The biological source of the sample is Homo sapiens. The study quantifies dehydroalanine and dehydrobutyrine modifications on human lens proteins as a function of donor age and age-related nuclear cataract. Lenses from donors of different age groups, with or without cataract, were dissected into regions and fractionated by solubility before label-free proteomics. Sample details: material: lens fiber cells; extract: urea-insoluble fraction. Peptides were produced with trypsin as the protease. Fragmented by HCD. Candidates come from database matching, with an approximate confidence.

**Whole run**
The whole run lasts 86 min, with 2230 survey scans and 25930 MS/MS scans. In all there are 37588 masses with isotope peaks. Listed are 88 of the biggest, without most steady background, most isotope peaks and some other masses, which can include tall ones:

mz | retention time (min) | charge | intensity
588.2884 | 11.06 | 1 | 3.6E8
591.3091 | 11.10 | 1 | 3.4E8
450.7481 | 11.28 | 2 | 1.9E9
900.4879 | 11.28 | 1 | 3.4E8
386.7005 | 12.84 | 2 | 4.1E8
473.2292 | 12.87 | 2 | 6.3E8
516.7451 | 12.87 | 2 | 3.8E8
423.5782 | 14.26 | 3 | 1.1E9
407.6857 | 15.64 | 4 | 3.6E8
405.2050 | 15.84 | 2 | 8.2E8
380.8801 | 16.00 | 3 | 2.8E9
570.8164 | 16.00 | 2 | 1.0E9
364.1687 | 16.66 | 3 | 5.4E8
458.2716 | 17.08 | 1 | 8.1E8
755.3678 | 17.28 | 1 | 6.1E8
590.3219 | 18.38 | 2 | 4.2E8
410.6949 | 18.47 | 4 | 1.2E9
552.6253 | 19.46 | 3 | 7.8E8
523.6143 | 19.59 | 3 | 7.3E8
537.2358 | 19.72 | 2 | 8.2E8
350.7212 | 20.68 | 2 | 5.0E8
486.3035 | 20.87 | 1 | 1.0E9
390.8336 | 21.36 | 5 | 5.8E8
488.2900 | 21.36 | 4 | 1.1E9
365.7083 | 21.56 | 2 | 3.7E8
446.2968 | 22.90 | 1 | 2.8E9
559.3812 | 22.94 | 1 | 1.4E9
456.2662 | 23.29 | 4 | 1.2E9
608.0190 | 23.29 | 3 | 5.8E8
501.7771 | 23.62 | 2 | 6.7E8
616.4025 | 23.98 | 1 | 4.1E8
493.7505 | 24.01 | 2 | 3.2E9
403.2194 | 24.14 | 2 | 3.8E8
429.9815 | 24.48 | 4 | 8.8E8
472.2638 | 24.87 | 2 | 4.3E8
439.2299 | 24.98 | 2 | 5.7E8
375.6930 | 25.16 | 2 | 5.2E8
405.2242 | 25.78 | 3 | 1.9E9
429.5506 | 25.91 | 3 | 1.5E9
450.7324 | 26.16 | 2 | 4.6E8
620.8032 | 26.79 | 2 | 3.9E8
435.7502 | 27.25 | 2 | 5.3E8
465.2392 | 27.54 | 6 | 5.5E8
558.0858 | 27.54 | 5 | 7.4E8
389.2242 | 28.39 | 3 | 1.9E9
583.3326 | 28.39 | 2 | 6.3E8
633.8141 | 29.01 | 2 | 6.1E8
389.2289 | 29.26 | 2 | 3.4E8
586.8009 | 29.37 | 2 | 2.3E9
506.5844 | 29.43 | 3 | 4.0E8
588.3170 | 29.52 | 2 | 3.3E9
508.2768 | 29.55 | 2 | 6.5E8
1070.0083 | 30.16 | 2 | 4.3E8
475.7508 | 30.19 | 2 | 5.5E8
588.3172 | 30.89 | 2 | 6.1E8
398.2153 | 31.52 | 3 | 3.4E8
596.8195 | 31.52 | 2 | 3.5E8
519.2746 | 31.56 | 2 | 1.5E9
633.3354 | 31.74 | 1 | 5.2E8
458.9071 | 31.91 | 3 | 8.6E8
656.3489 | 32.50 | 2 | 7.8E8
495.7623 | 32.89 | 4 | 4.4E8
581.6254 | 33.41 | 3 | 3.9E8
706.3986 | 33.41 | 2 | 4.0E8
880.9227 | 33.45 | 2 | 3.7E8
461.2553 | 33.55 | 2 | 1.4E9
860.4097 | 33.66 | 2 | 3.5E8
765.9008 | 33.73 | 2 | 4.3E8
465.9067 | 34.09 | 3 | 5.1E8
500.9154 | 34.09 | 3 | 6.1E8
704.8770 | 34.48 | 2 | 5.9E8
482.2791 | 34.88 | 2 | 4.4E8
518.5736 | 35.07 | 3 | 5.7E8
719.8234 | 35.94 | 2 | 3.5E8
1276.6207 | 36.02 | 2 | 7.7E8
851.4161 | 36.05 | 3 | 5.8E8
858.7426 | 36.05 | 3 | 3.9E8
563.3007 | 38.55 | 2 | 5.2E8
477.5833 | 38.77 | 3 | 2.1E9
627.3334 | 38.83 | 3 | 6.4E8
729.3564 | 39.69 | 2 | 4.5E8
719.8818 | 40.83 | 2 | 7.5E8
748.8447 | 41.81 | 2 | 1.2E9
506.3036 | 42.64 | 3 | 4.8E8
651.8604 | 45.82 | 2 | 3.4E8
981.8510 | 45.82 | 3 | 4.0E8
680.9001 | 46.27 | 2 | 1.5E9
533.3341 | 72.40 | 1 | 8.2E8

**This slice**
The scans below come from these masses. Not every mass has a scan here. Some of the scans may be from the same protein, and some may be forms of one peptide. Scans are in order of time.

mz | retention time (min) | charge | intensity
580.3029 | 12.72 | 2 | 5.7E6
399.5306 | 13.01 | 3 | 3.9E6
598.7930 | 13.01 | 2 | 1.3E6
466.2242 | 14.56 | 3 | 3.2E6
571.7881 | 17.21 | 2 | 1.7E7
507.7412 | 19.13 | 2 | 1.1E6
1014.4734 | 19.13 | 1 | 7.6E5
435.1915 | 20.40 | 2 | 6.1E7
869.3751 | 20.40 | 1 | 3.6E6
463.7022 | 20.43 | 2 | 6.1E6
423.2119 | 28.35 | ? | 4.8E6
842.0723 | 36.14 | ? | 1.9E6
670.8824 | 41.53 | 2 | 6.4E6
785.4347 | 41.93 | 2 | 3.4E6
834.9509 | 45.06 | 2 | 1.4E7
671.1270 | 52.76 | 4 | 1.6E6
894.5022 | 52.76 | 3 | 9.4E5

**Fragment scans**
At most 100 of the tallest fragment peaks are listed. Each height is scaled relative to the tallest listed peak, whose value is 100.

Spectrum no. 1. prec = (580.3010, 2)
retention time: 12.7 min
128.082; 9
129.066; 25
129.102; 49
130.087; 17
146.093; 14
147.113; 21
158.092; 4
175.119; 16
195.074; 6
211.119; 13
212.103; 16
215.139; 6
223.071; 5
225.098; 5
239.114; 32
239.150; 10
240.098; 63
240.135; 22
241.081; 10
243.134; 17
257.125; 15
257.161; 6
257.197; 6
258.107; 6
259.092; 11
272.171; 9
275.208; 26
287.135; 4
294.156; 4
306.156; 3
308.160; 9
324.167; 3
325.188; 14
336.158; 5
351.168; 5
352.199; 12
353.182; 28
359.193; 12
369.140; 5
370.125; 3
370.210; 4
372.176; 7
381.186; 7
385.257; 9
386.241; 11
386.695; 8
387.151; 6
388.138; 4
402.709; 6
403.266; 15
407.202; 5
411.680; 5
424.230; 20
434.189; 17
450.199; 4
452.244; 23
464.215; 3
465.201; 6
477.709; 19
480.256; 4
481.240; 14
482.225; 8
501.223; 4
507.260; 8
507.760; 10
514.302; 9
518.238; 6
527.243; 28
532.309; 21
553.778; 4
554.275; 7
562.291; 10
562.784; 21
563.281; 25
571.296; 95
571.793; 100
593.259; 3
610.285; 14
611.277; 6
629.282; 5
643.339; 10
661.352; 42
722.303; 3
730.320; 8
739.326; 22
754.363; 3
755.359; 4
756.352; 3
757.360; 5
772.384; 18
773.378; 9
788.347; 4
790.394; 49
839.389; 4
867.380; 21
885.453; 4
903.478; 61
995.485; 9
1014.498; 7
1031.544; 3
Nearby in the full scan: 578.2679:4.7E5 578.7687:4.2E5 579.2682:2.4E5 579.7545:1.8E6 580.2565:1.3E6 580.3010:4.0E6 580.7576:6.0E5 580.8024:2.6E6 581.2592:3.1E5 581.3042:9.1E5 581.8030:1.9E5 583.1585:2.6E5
Peak annotations:
y1 +K	147.113
y2 +K	275.208
y3 +Q	403.266
y4 +E	532.309
y5 +E	661.352
y6 +E	790.394
y7 +L	903.478
y7^2+	452.244
y8 +Q	1031.544
b2 +QQ	257.125
b3 +L	370.210
y1-H2O	129.102
y1-NH3	130.087
y2-H2O	257.197
y3-H2O	385.257
y3-NH3	386.241
y4-H2O	514.302
y5-H2O	643.339
y6-H2O	772.384
y6-H2O^2+	386.695
y8-NH3^2+	507.760
b2-H2O	239.114
b2-NH3	240.098
b3-H2O	352.199
b3-NH3	353.182
b4-H2O	481.240
b4-NH3	482.225
b5-H2O	610.285
b6-H2O	739.326
b7-H2O	867.380
b8-H2O	995.485
parent-H2O^2+	571.296
parent-NH3^2+	571.793
internal LE-CO	215.139
internal EE-H2O	241.081
internal LE	243.134
internal QK	257.161
internal EQ	258.107
internal EE	259.092
internal EEQ-H2O	369.140
internal EEE-H2O	370.125
internal LEE	372.176
internal EEQ	387.151
internal EEE	388.138
internal LEEE	501.223
Top candidate: QQLEEEQKK
Probability: 99%

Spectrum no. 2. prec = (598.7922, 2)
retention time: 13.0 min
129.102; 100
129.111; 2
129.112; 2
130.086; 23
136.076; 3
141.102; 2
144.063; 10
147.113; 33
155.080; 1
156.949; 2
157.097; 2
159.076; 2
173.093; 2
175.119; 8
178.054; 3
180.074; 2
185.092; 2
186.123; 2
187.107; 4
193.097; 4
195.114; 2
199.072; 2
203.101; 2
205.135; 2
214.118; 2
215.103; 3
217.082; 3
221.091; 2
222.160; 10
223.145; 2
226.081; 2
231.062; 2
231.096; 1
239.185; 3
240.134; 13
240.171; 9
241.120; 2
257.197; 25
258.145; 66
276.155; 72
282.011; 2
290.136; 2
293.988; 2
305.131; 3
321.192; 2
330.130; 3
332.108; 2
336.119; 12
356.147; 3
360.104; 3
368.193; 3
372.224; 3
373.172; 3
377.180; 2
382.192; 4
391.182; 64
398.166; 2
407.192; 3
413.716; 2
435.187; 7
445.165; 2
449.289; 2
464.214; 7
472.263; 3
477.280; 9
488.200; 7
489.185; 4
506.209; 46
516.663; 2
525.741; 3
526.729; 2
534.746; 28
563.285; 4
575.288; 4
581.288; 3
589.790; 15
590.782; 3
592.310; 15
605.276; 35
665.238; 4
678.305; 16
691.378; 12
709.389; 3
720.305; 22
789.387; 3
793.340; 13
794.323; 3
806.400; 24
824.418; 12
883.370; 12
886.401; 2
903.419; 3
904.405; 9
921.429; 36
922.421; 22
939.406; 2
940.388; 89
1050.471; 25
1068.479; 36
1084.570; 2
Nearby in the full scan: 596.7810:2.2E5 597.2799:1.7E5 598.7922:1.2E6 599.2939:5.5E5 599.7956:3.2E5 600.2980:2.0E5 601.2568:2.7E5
Peak annotations:
y1 +K	147.113
y2 +E	276.155
y3 +D	391.182
y4 +N[Deamidated]	506.209
y5 +V	605.276
y6 +N[Deamidated]	720.305
y7 +Y	883.370
y8 +G	940.388
y9 +K	1068.479
y9^2+	534.746
b2 +KK	257.197
b4 +GY	477.280
b5 +N[Deamidated]	592.310
b6 +V	691.378
b7 +N[Deamidated]	806.400
b8 +D	921.429
b9 +E	1050.471
b9^2+	525.741
y1-H2O	129.102
y1-NH3	130.086
y2-H2O	258.145
y3-H2O	373.172
y4-H2O	488.200
y4-NH3	489.185
b2-H2O	239.185
b2-NH3	240.171
b5-NH3	575.288
b8-H2O	903.419
b8-NH3	904.405
a4	449.289
parent-H2O^2+	589.790
internal KG	186.123
internal N[Deamidated]V-CO	187.107
internal GY-CO	193.097
internal N[Deamidated]V	215.103
internal GY	221.091
internal N[Deamidated]D	231.062
internal N[Deamidated]VN[Deamidated]	330.130
internal GYN[Deamidated]	336.119
internal N[Deamidated]DE	360.104
internal GYN[Deamidated]V	435.187
internal KGYN[Deamidated]	464.214
imm(Y)	136.076
Top candidate: KKGYN[Deamidated]VN[Deamidated]DEK
Probability: 99%

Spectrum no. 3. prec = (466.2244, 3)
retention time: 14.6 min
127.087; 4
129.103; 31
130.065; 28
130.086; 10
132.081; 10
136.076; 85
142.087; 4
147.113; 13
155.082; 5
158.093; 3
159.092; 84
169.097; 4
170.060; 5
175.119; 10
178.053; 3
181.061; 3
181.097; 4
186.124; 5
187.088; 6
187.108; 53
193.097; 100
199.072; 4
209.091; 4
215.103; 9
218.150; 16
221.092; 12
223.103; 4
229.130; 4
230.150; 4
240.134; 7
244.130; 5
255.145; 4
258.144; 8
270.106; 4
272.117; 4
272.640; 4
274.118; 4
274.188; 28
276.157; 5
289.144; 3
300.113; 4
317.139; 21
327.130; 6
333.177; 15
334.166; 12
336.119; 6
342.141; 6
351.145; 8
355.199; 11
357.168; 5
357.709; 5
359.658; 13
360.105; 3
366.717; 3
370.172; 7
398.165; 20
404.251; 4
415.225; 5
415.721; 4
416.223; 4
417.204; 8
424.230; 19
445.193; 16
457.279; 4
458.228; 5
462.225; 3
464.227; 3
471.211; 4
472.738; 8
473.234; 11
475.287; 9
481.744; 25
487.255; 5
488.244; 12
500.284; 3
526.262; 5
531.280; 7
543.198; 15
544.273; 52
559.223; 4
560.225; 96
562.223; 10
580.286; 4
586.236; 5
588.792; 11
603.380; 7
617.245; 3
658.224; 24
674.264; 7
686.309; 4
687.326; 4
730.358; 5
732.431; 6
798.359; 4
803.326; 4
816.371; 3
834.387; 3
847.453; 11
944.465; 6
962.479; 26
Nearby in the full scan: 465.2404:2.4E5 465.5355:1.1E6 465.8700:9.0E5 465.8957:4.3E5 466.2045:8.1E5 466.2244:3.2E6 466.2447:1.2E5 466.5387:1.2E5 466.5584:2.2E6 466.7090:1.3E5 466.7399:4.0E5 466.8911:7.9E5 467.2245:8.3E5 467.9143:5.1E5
Peak annotations:
y1 +K	147.113
y2 +E	276.157
y3 +K	404.251
y4 +A	475.287
y5 +K	603.380
y6 +E	732.431
y6^2+	366.717
y7 +D	847.453
y7^2+	424.230
y8 +N[Deamidated]	962.479
y8^2+	481.744
y9^2+ +V	531.280
y10^2+ +N[Deamidated]	588.792
b2 +GY	221.092
b3 +N[Deamidated]	336.119
y1-H2O	129.103
y1-NH3	130.086
y2-H2O	258.144
y4-H2O	457.279
y6-H2O^2+	357.709
y7-H2O^2+	415.225
y7-NH3^2+	415.721
y8-H2O	944.465
y8-H2O^2+	472.738
y8-NH3^2+	473.234
a2	193.097
internal N[Deamidated]DE	360.105
imm(Y)	136.076
y7-NH3^2+ isotope	416.223
Top candidate: GYN[Deamidated]VN[Deamidated]DEKAKEK
Probability: 99%

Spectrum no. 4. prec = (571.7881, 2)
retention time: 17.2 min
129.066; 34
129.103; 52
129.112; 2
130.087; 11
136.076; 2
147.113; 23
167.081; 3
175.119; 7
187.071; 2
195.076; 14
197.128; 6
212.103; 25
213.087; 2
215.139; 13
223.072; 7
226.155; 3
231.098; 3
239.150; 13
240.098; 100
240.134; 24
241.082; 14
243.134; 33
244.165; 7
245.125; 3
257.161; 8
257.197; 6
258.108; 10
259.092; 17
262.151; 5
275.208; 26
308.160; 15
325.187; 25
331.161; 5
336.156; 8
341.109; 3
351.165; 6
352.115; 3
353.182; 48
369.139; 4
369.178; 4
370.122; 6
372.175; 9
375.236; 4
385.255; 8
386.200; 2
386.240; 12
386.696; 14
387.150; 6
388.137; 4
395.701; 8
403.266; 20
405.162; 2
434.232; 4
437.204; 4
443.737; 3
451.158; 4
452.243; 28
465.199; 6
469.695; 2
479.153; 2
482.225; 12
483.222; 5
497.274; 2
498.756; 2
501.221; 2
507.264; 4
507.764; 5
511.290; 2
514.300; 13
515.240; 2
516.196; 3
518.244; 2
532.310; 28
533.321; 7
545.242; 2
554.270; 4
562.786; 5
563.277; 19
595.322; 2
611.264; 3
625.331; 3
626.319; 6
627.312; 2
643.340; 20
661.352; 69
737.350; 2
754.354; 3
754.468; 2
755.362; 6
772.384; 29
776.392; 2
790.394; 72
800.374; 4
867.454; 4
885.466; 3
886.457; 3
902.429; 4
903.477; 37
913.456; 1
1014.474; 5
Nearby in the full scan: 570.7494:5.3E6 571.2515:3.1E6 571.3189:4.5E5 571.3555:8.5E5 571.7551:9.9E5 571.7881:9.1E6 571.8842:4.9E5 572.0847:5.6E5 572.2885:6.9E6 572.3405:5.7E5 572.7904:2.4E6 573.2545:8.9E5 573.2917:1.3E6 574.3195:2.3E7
Compared with scan 1, this peptide measures about 17.03 Da lighter. Recurring here: scan 1's y1, y2, y3, y4, y5, y6, y7 and y7^2+. Moved by the same mass: that scan's b2 to 240.098, b3 to 353.182.
Peak annotations:
y1 +K	147.113
y2 +K	275.208
y3 +Q	403.266
y4 +E	532.310
y5 +E	661.352
y6 +E	790.394
y6^2+	395.701
y7 +L	903.477
y7^2+	452.243
b2 +[Gln->pyro-Glu]-QQ	240.098
b3 +L	353.182
b4 +E	482.225
b5 +E	611.264
y1-H2O	129.103
y1-NH3	130.087
y2-H2O	257.197
y3-H2O	385.255
y3-NH3	386.240
y4-H2O	514.300
y5-H2O	643.340
y6-H2O	772.384
y6-H2O^2+	386.696
y7-H2O	885.466
y7-NH3	886.457
y8-H2O^2+	507.264
y8-NH3^2+	507.764
b2-NH3	223.072
b3-NH3	336.156
b4-NH3	465.199
a2	212.103
a3	325.187
parent-H2O^2+	562.786
parent-NH3^2+	563.277
internal LE-CO	215.139
internal EE-CO	231.098
internal EE-H2O	241.082
internal LE	243.134
internal QK	257.161
internal EQ	258.108
internal EE	259.092
internal EEQ-H2O	369.139
internal EEE-H2O	370.122
internal LEE	372.175
internal EQK	386.200
internal EEQ	387.150
internal EEE	388.137
internal LEEE	501.221
internal EEEQ	516.196
Top candidate: [Gln->pyro-Glu]-QQLEEEQKK
Probability: 99%

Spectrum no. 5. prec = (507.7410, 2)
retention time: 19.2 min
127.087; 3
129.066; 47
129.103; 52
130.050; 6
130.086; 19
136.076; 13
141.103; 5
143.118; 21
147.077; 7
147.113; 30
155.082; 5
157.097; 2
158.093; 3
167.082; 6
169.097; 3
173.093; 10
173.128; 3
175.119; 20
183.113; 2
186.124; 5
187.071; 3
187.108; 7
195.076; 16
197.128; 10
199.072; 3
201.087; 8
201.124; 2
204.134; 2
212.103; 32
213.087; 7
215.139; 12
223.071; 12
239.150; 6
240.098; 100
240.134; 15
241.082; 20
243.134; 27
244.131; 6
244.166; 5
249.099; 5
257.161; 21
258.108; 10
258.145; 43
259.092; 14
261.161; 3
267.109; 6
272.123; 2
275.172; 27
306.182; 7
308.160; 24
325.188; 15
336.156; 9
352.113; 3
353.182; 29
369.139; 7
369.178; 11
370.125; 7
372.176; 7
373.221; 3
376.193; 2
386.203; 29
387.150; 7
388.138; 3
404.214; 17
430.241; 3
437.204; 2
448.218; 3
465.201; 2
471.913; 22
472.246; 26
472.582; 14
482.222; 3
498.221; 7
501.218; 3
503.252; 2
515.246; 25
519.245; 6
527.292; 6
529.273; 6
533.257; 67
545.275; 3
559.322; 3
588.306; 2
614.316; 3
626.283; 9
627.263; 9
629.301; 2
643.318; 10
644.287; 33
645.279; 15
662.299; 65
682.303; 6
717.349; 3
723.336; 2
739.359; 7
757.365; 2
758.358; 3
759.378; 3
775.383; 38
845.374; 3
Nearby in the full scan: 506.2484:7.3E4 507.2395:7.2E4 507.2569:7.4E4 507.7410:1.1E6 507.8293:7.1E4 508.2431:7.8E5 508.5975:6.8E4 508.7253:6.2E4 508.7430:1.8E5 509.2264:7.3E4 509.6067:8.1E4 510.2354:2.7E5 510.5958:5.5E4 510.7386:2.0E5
Relative to scan 4, this peptide measures about 128.09 Da lighter. Recurring here: scan 4's b2, b3, b4 and y1. Moved by the same mass: that scan's y3 to 275.172 (y2 here), y4 to 404.214 (y3 here), y5 to 533.257 (y4 here), y6 to 662.299 (y5 here), y7 to 775.383 (y6 here).
Peak annotations:
y1 +K	147.113
y2 +Q	275.172
y3 +E	404.214
y4 +E	533.257
y5 +E	662.299
y6 +L	775.383
b2 +[Gln->pyro-Glu]-QQ	240.098
b3 +L	353.182
b4 +E	482.222
y1-H2O	129.103
y1-NH3	130.086
y2-H2O	257.161
y2-NH3	258.145
y3-H2O	386.203
y4-H2O	515.246
y5-H2O	644.287
y5-NH3	645.279
y6-NH3	758.358
b2-NH3	223.071
b3-NH3	336.156
b4-NH3	465.201
a2	212.103
a3	325.188
internal LE-CO	215.139
internal EE-H2O	241.082
internal LE	243.134
internal EQ	258.108
internal EE	259.092
internal EEQ-H2O	369.139
internal EEE-H2O	370.125
internal LEE	372.176
internal EEQ	387.150
internal EEE	388.138
internal LEEE	501.218
Top candidate: [Gln->pyro-Glu]-QQLEEEQK
Probability: 99%

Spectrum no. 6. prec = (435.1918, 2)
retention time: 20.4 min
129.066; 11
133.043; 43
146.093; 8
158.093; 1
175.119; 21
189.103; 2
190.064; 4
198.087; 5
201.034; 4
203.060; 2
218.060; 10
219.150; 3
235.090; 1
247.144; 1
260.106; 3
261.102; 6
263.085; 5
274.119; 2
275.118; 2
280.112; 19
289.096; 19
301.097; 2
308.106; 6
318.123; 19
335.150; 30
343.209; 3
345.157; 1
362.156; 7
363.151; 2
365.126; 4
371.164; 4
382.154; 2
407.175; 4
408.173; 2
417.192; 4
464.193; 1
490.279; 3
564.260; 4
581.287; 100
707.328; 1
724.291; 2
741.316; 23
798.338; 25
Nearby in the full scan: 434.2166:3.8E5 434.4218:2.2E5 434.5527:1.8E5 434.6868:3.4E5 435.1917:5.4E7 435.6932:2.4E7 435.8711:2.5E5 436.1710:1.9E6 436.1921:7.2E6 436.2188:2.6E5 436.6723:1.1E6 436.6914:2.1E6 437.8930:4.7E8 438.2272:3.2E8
Peak annotations:
y1 +R	175.119
y2 +C[Carbamidomethyl]	335.150
y4 +FV	581.287
y5 +C[Carbamidomethyl]	741.316
y5^2+	371.164
y6 +G	798.338
b2 +AG	129.066
b3 +C[Carbamidomethyl]	289.096
y1-NH3	158.093
y2-NH3	318.123
y3-NH3	417.192
y4-NH3	564.260
y5-NH3	724.291
a3	261.102
internal GC[Carbamidomethyl]-CO	190.064
internal GC[Carbamidomethyl]	218.060
internal FV-CO	219.150
internal FV	247.144
internal VC[Carbamidomethyl]	260.106
internal C[Carbamidomethyl]F-CO	280.112
internal C[Carbamidomethyl]F	308.106
internal GC[Carbamidomethyl]F	365.126
internal C[Carbamidomethyl]FV	407.175
internal GC[Carbamidomethyl]FV	464.193
imm(C(cam))	133.043
Top candidate: AGC[Carbamidomethyl]FVC[Carbamidomethyl]R
Probability: 99%

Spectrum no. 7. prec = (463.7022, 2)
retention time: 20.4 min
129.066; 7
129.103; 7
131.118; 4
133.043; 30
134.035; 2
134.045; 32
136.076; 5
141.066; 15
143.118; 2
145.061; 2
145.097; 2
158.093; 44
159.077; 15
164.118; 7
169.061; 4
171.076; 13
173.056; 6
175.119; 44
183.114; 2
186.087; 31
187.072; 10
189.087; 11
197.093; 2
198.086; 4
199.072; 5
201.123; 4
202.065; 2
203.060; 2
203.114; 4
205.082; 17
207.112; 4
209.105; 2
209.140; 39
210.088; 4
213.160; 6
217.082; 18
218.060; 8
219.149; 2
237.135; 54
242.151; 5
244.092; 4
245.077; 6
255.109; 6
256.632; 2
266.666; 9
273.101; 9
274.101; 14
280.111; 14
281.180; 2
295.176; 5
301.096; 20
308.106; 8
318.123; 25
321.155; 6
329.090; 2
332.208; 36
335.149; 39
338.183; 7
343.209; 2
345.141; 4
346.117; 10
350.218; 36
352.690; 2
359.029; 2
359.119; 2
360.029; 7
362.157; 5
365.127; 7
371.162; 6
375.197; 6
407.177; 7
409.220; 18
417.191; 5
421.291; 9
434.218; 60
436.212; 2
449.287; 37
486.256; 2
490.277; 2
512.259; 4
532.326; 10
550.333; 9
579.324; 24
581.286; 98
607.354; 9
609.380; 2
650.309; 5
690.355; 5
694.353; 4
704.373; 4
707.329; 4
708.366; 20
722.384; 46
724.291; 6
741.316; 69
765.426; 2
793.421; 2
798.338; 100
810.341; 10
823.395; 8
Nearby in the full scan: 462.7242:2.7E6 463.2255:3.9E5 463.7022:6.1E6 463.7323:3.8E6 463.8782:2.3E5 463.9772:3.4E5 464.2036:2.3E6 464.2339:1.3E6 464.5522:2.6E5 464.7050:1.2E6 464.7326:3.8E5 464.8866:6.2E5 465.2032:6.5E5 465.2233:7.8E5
Against scan 6, this peptide measures about 57.02 Da heavier. Shared peaks include scan 6's y1, y2, y4, y5, y5^2+ and y6. Moved by the same mass: that scan's b2 to 186.087, b3 to 346.117.
Peak annotations:
y1 +R	175.119
y2 +C[Carbamidomethyl]	335.149
y3 +V	434.218
y4 +F	581.286
y5 +C[Carbamidomethyl]	741.316
y5^2+	371.162
y6 +G	798.338
b1 +[Carbamidomethyl]-A	129.066
b2 +G	186.087
b3 +C[Carbamidomethyl]	346.117
y3-NH3	417.191
y5-NH3	724.291
a2	158.093
a3	318.123
internal GC[Carbamidomethyl]F	365.127
internal C[Carbamidomethyl]FV	407.177
imm(C(cam))	133.043
Top candidate: [Carbamidomethyl]-AGC[Carbamidomethyl]FVC[Carbamidomethyl]R
Probability: 90%

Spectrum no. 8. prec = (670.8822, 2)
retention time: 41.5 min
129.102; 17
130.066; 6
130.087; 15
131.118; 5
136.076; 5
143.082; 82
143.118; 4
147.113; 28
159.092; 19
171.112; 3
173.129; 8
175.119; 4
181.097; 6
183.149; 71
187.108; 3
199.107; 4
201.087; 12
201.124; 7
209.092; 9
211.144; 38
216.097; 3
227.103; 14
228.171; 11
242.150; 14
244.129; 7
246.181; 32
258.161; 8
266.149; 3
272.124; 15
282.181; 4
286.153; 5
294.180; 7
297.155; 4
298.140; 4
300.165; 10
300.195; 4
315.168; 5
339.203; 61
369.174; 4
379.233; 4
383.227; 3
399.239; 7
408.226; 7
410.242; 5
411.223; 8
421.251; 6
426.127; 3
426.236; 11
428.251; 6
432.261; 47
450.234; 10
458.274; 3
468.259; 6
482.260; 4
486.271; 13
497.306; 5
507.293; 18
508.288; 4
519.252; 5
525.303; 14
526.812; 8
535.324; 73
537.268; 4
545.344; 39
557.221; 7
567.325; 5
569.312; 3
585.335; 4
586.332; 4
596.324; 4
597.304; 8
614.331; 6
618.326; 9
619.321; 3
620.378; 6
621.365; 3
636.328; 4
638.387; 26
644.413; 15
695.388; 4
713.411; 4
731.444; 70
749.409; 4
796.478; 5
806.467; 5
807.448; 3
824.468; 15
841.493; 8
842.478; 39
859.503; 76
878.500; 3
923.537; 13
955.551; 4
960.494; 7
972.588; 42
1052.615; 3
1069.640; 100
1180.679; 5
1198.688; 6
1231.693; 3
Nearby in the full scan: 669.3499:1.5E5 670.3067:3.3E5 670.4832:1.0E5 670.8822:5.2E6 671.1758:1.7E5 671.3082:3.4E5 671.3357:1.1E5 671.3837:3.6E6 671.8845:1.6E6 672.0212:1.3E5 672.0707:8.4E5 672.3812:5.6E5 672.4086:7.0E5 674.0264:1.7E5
Peak annotations:
y1 +K	147.113
y2 +V	246.181
y3 +W	432.261
y4 +L	545.344
y5 +V	644.413
y6 +S	731.444
y7 +Q	859.503
y8 +L	972.588
y9 +P	1069.640
y9^2+	535.324
y10 +E	1198.688
b2 +AA	143.082
b3 +E	272.124
b4 +P	369.174
b5 +L	482.260
y1-H2O	129.102
y1-NH3	130.087
y2-H2O	228.171
y7-H2O	841.493
y7-NH3	842.478
y7-H2O^2+	421.251
y9-NH3	1052.615
y9-NH3^2+	526.812
y10-H2O	1180.679
a3	244.129
internal PL-CO	183.149
internal SV	187.108
internal EP-CO	199.107
internal AE	201.087
internal EP-H2O	209.092
internal PL	211.144
internal QS	216.097
internal EP	227.103
internal LQ	242.150
internal WV-CO	258.161
internal WV	286.153
internal QSV-H2O	297.155
internal AEP	298.140
internal QSV	315.168
internal PLQ	339.203
internal VLW	399.239
internal AEPL	411.223
internal PLQS	426.236
internal LQSV	428.251
internal SVLW	486.271
internal PLQSV	525.303
internal PLQSVL	638.387
imm(W)	159.092
Top candidate: AAEPLQSVLWVK
Probability: 99%

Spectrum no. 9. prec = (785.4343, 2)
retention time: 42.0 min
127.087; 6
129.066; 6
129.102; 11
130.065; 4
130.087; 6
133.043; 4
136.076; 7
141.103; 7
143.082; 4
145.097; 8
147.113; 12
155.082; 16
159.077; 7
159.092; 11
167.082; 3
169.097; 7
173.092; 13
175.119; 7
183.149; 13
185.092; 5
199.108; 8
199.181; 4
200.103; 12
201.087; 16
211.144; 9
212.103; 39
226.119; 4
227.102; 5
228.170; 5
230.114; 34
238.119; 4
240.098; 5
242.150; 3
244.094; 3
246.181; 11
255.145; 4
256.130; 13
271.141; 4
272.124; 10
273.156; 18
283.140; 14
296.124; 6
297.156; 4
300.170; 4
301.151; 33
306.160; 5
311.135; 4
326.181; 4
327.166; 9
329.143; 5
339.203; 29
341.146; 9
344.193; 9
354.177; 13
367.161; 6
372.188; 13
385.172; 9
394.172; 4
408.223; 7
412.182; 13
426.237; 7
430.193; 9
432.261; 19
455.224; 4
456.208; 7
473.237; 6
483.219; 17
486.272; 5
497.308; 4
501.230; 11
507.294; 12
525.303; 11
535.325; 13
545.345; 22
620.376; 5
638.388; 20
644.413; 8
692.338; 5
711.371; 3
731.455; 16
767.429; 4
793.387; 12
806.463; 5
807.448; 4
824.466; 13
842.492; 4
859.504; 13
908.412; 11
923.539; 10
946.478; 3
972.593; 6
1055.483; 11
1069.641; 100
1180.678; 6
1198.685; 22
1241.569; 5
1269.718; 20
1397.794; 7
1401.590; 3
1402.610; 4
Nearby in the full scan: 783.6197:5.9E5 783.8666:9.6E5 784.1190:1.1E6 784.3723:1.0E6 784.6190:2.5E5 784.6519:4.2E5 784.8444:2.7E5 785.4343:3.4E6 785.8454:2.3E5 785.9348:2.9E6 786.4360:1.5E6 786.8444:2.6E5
Against scan 8, this peptide measures about 229.10 Da heavier. The peaks in common include that scan's y3, y4, y5, y7, y8, y9, y9^2+ and y10. Moved by the same mass: that scan's b2 to 372.188 (b5 here), b3 to 501.230 (b6 here), b5 to 711.371 (b8 here).
Peak annotations:
y1 +K	147.113
y2 +V	246.181
y3 +W	432.261
y4 +L	545.345
y5 +V	644.413
y7 +QS	859.504
y8 +L	972.593
y9 +P	1069.641
y9^2+	535.325
y10 +E	1198.685
y11 +A	1269.718
b2 +AT	173.092
b3 +G	230.114
b4 +A	301.151
b5 +A	372.188
b6 +E	501.230
b8 +PL	711.371
y1-H2O	129.102
y1-NH3	130.087
y2-H2O	228.170
y10-H2O	1180.678
b2-H2O	155.082
b3-H2O	212.103
b4-H2O	283.140
b5-H2O	354.177
b6-H2O	483.219
a2	145.097
a4	273.156
a5	344.193
a6	473.237
internal GA	129.066
internal AA	143.082
internal TG	159.077
internal PL-CO	183.149
internal EP-CO	199.108
internal GAA	200.103
internal AE	201.087
internal PL	211.144
internal EP	227.102
internal LQ	242.150
internal AAE	272.124
internal LW	300.170
internal GAAE	329.143
internal PLQ	339.203
internal PLQS	426.237
internal SVLW	486.272
internal PLQSV	525.303
internal PLQSVL	638.388
imm(W)	159.092
Top candidate: ATGAAEPLQSVLWVK
Probability: 99%

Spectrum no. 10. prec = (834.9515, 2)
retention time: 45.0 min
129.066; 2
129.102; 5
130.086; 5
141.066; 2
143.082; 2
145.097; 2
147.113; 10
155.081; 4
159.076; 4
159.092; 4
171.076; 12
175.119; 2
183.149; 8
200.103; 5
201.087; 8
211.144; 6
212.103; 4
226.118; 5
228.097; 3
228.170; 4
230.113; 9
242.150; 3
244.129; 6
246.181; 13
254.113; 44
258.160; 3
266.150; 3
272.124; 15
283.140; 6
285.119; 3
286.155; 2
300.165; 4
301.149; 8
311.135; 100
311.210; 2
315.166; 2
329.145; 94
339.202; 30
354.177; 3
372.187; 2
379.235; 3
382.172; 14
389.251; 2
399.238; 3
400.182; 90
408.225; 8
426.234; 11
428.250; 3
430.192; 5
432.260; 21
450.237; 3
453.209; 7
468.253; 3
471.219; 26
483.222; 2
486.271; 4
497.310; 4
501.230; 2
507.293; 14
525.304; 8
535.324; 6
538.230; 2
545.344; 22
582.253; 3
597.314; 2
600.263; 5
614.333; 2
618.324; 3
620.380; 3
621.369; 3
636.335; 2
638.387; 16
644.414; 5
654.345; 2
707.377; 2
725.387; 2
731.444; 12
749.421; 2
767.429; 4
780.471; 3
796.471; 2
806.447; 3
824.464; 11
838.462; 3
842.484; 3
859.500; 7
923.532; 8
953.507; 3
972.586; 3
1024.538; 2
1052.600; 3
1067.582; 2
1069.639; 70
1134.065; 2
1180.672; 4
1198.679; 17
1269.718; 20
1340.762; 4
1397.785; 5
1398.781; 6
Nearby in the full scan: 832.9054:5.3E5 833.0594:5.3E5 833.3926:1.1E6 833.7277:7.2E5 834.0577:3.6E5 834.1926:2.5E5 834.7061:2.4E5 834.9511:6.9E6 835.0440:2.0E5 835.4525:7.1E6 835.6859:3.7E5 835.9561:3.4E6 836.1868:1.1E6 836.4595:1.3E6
Relative to scan 9, the neutral mass is about 99.03 Da heavier. Shared peaks include scan 9's y4, y5, y7, y8, y9, y9^2+, y10 and y11. Moved by the same mass: that scan's b2 to 272.124 (b3 here), b3 to 329.145 (b4 here), b4 to 400.182 (b5 here), b5 to 471.219 (b6 here), b6 to 600.263 (b7 here).
Peak annotations:
y1 +K	147.113
y2 +V	246.181
y3 +W	432.260
y4 +L	545.344
y5 +V	644.414
y6 +S	731.444
y7 +Q	859.500
y8 +L	972.586
y9 +P	1069.639
y9^2+	535.324
y10 +E	1198.679
y11 +A	1269.718
y12 +A	1340.762
y13 +G	1397.785
b2 +[Acetyl]-GA	171.076
b3 +T	272.124
b4 +G	329.145
b5 +A	400.182
b6 +A	471.219
b7 +E	600.263
y1-H2O	129.102
y1-NH3	130.086
y2-H2O	228.170
y7-NH3	842.484
y10-H2O	1180.672
b3-H2O	254.113
b4-H2O	311.135
b5-H2O	382.172
b6-H2O	453.209
b7-H2O	582.253
a2	143.082
a3	244.129
a4	301.149
a5	372.187
internal GA	129.066
internal TG-H2O	141.066
internal TG	159.076
internal PL-CO	183.149
internal GAA	200.103
internal AE	201.087
internal PL	211.144
internal ATG-H2O	212.103
internal ATG	230.113
internal LQ	242.150
internal WV-CO	258.160
internal WV	286.155
internal QSV	315.166
internal PLQ	339.202
internal VLW	399.238
internal PLQS	426.234
internal LQSV	428.250
internal SVLW	486.271
internal PLQSV	525.304
internal PLQSVL	638.387
imm(W)	159.092
y13 isotope	1398.781
Top candidate: [Acetyl]-GATGAAEPLQSVLWVK
Probability: 99%

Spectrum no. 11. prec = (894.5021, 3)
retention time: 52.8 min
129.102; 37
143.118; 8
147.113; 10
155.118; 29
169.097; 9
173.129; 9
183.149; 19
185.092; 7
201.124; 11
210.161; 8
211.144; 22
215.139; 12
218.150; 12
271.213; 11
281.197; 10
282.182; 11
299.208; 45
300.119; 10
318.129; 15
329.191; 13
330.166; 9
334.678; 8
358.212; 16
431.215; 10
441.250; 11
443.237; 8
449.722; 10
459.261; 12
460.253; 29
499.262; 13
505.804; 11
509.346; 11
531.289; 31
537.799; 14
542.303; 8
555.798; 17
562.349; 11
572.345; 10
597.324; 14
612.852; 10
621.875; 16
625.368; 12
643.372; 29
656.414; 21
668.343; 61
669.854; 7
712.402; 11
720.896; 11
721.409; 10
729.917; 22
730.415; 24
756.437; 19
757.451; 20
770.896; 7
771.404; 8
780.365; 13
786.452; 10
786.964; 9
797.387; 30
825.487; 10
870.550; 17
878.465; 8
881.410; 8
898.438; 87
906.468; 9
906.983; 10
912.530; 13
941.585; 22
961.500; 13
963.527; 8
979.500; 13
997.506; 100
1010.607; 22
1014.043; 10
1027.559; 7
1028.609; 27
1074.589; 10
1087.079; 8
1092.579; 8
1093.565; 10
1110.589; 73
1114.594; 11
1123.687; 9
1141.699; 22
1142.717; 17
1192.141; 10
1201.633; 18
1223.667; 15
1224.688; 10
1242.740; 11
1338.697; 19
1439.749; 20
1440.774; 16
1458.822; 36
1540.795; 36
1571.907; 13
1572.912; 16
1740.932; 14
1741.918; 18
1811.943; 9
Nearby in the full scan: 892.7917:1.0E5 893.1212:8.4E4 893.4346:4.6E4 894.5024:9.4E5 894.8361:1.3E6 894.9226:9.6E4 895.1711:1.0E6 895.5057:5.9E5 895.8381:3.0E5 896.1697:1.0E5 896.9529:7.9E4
Peak annotations:
y1 +K	147.113
y2 +A	218.150
y4 +NQ	460.253
y5 +A	531.289
y6 +H	668.343
y6^2+	334.678
y7 +E	797.387
y8 +T	898.438
y8^2+	449.722
y9 +V	997.506
y9^2+	499.262
y10 +I	1110.589
y10^2+	555.798
y11 +I	1223.667
y12 +D	1338.697
y12^2+	669.854
y13 +T	1439.749
y14 +T	1540.795
y14^2+	770.896
y16 +SI	1740.932
y17 +A	1811.943
y17^2+	906.468
y20^2+ +FTL	1087.079
y22^2+ +PL	1192.141
b3 +KVA	299.208
b5 +PL	509.346
b6 +F	656.414
b7 +T	757.451
b8 +L	870.550
b9 +A	941.585
b10 +S	1028.609
b11 +I	1141.699
b12 +T	1242.740
b12^2+	621.875
b14 +TD	1458.822
b14^2+	729.917
b15 +I	1571.907
b15^2+	786.452
y1-H2O	129.102
y2-NH3	201.124
y7-NH3	780.365
y8-NH3	881.410
y9-H2O	979.500
y10-H2O	1092.579
y10-NH3	1093.565
b2-H2O	210.161
b2-NH3	211.144
b3-H2O	281.197
b3-NH3	282.182
b10-H2O	1010.607
b10-H2O^2+	505.804
b11-H2O	1123.687
b11-H2O^2+	562.349
b14-H2O^2+	720.896
b14-NH3^2+	721.409
a3	271.213
internal AP	169.097
internal TL	215.139
internal TTD-H2O	300.119
internal TTD	318.129
internal TDI	330.166
internal PLF	358.212
internal ITTD	431.215
internal PLFT	459.261
internal PLFTL	572.345
b14^2+ isotope	730.415
y14^2+ isotope	771.404
b15 isotope	1572.912
Top candidate: KVAPLFTLASITTDIIVTEHANQAK
Probability: 99%

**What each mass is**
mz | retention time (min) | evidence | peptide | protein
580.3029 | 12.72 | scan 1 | QQLEEEQKK | CERK
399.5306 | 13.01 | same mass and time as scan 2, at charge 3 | KKGYN[Deamidated]VN[Deamidated]DEK | BASP1
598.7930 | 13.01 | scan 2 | KKGYN[Deamidated]VN[Deamidated]DEK | BASP1
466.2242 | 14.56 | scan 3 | GYN[Deamidated]VN[Deamidated]DEKAKEK | BASP1
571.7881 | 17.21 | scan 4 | [Gln->pyro-Glu]-QQLEEEQKK | CERK
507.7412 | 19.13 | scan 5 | [Gln->pyro-Glu]-QQLEEEQK | CERK
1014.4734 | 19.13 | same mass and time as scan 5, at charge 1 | [Gln->pyro-Glu]-QQLEEEQK | CERK
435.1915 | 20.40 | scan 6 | AGC[Carbamidomethyl]FVC[Carbamidomethyl]R | CERK
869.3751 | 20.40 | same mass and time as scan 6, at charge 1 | AGC[Carbamidomethyl]FVC[Carbamidomethyl]R | CERK
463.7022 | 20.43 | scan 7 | [Carbamidomethyl]-AGC[Carbamidomethyl]FVC[Carbamidomethyl]R | CERK
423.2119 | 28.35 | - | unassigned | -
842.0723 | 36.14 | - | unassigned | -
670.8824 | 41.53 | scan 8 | AAEPLQSVLWVK | CERK
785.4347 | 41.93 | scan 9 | ATGAAEPLQSVLWVK | CERK
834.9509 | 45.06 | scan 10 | [Acetyl]-GATGAAEPLQSVLWVK | CERK
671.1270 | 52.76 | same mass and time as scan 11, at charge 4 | KVAPLFTLASITTDIIVTEHANQAK | CERK
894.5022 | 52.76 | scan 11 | KVAPLFTLASITTDIIVTEHANQAK | CERK

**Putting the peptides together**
- Scans 1, 4, 5, 6, 7, 8, 9, 10 and 11: 7 peptides of Ceramide kinase (CERK, Q8TCT0). These scans cover residues 2-17, 153-177, 349-355 and 359-367 of its 537 residues.
- Scans 2 and 3: 2 peptides of Brain acid soluble protein 1 (BASP1, P80723). These scans cover residues 9-22 of its 227 residues.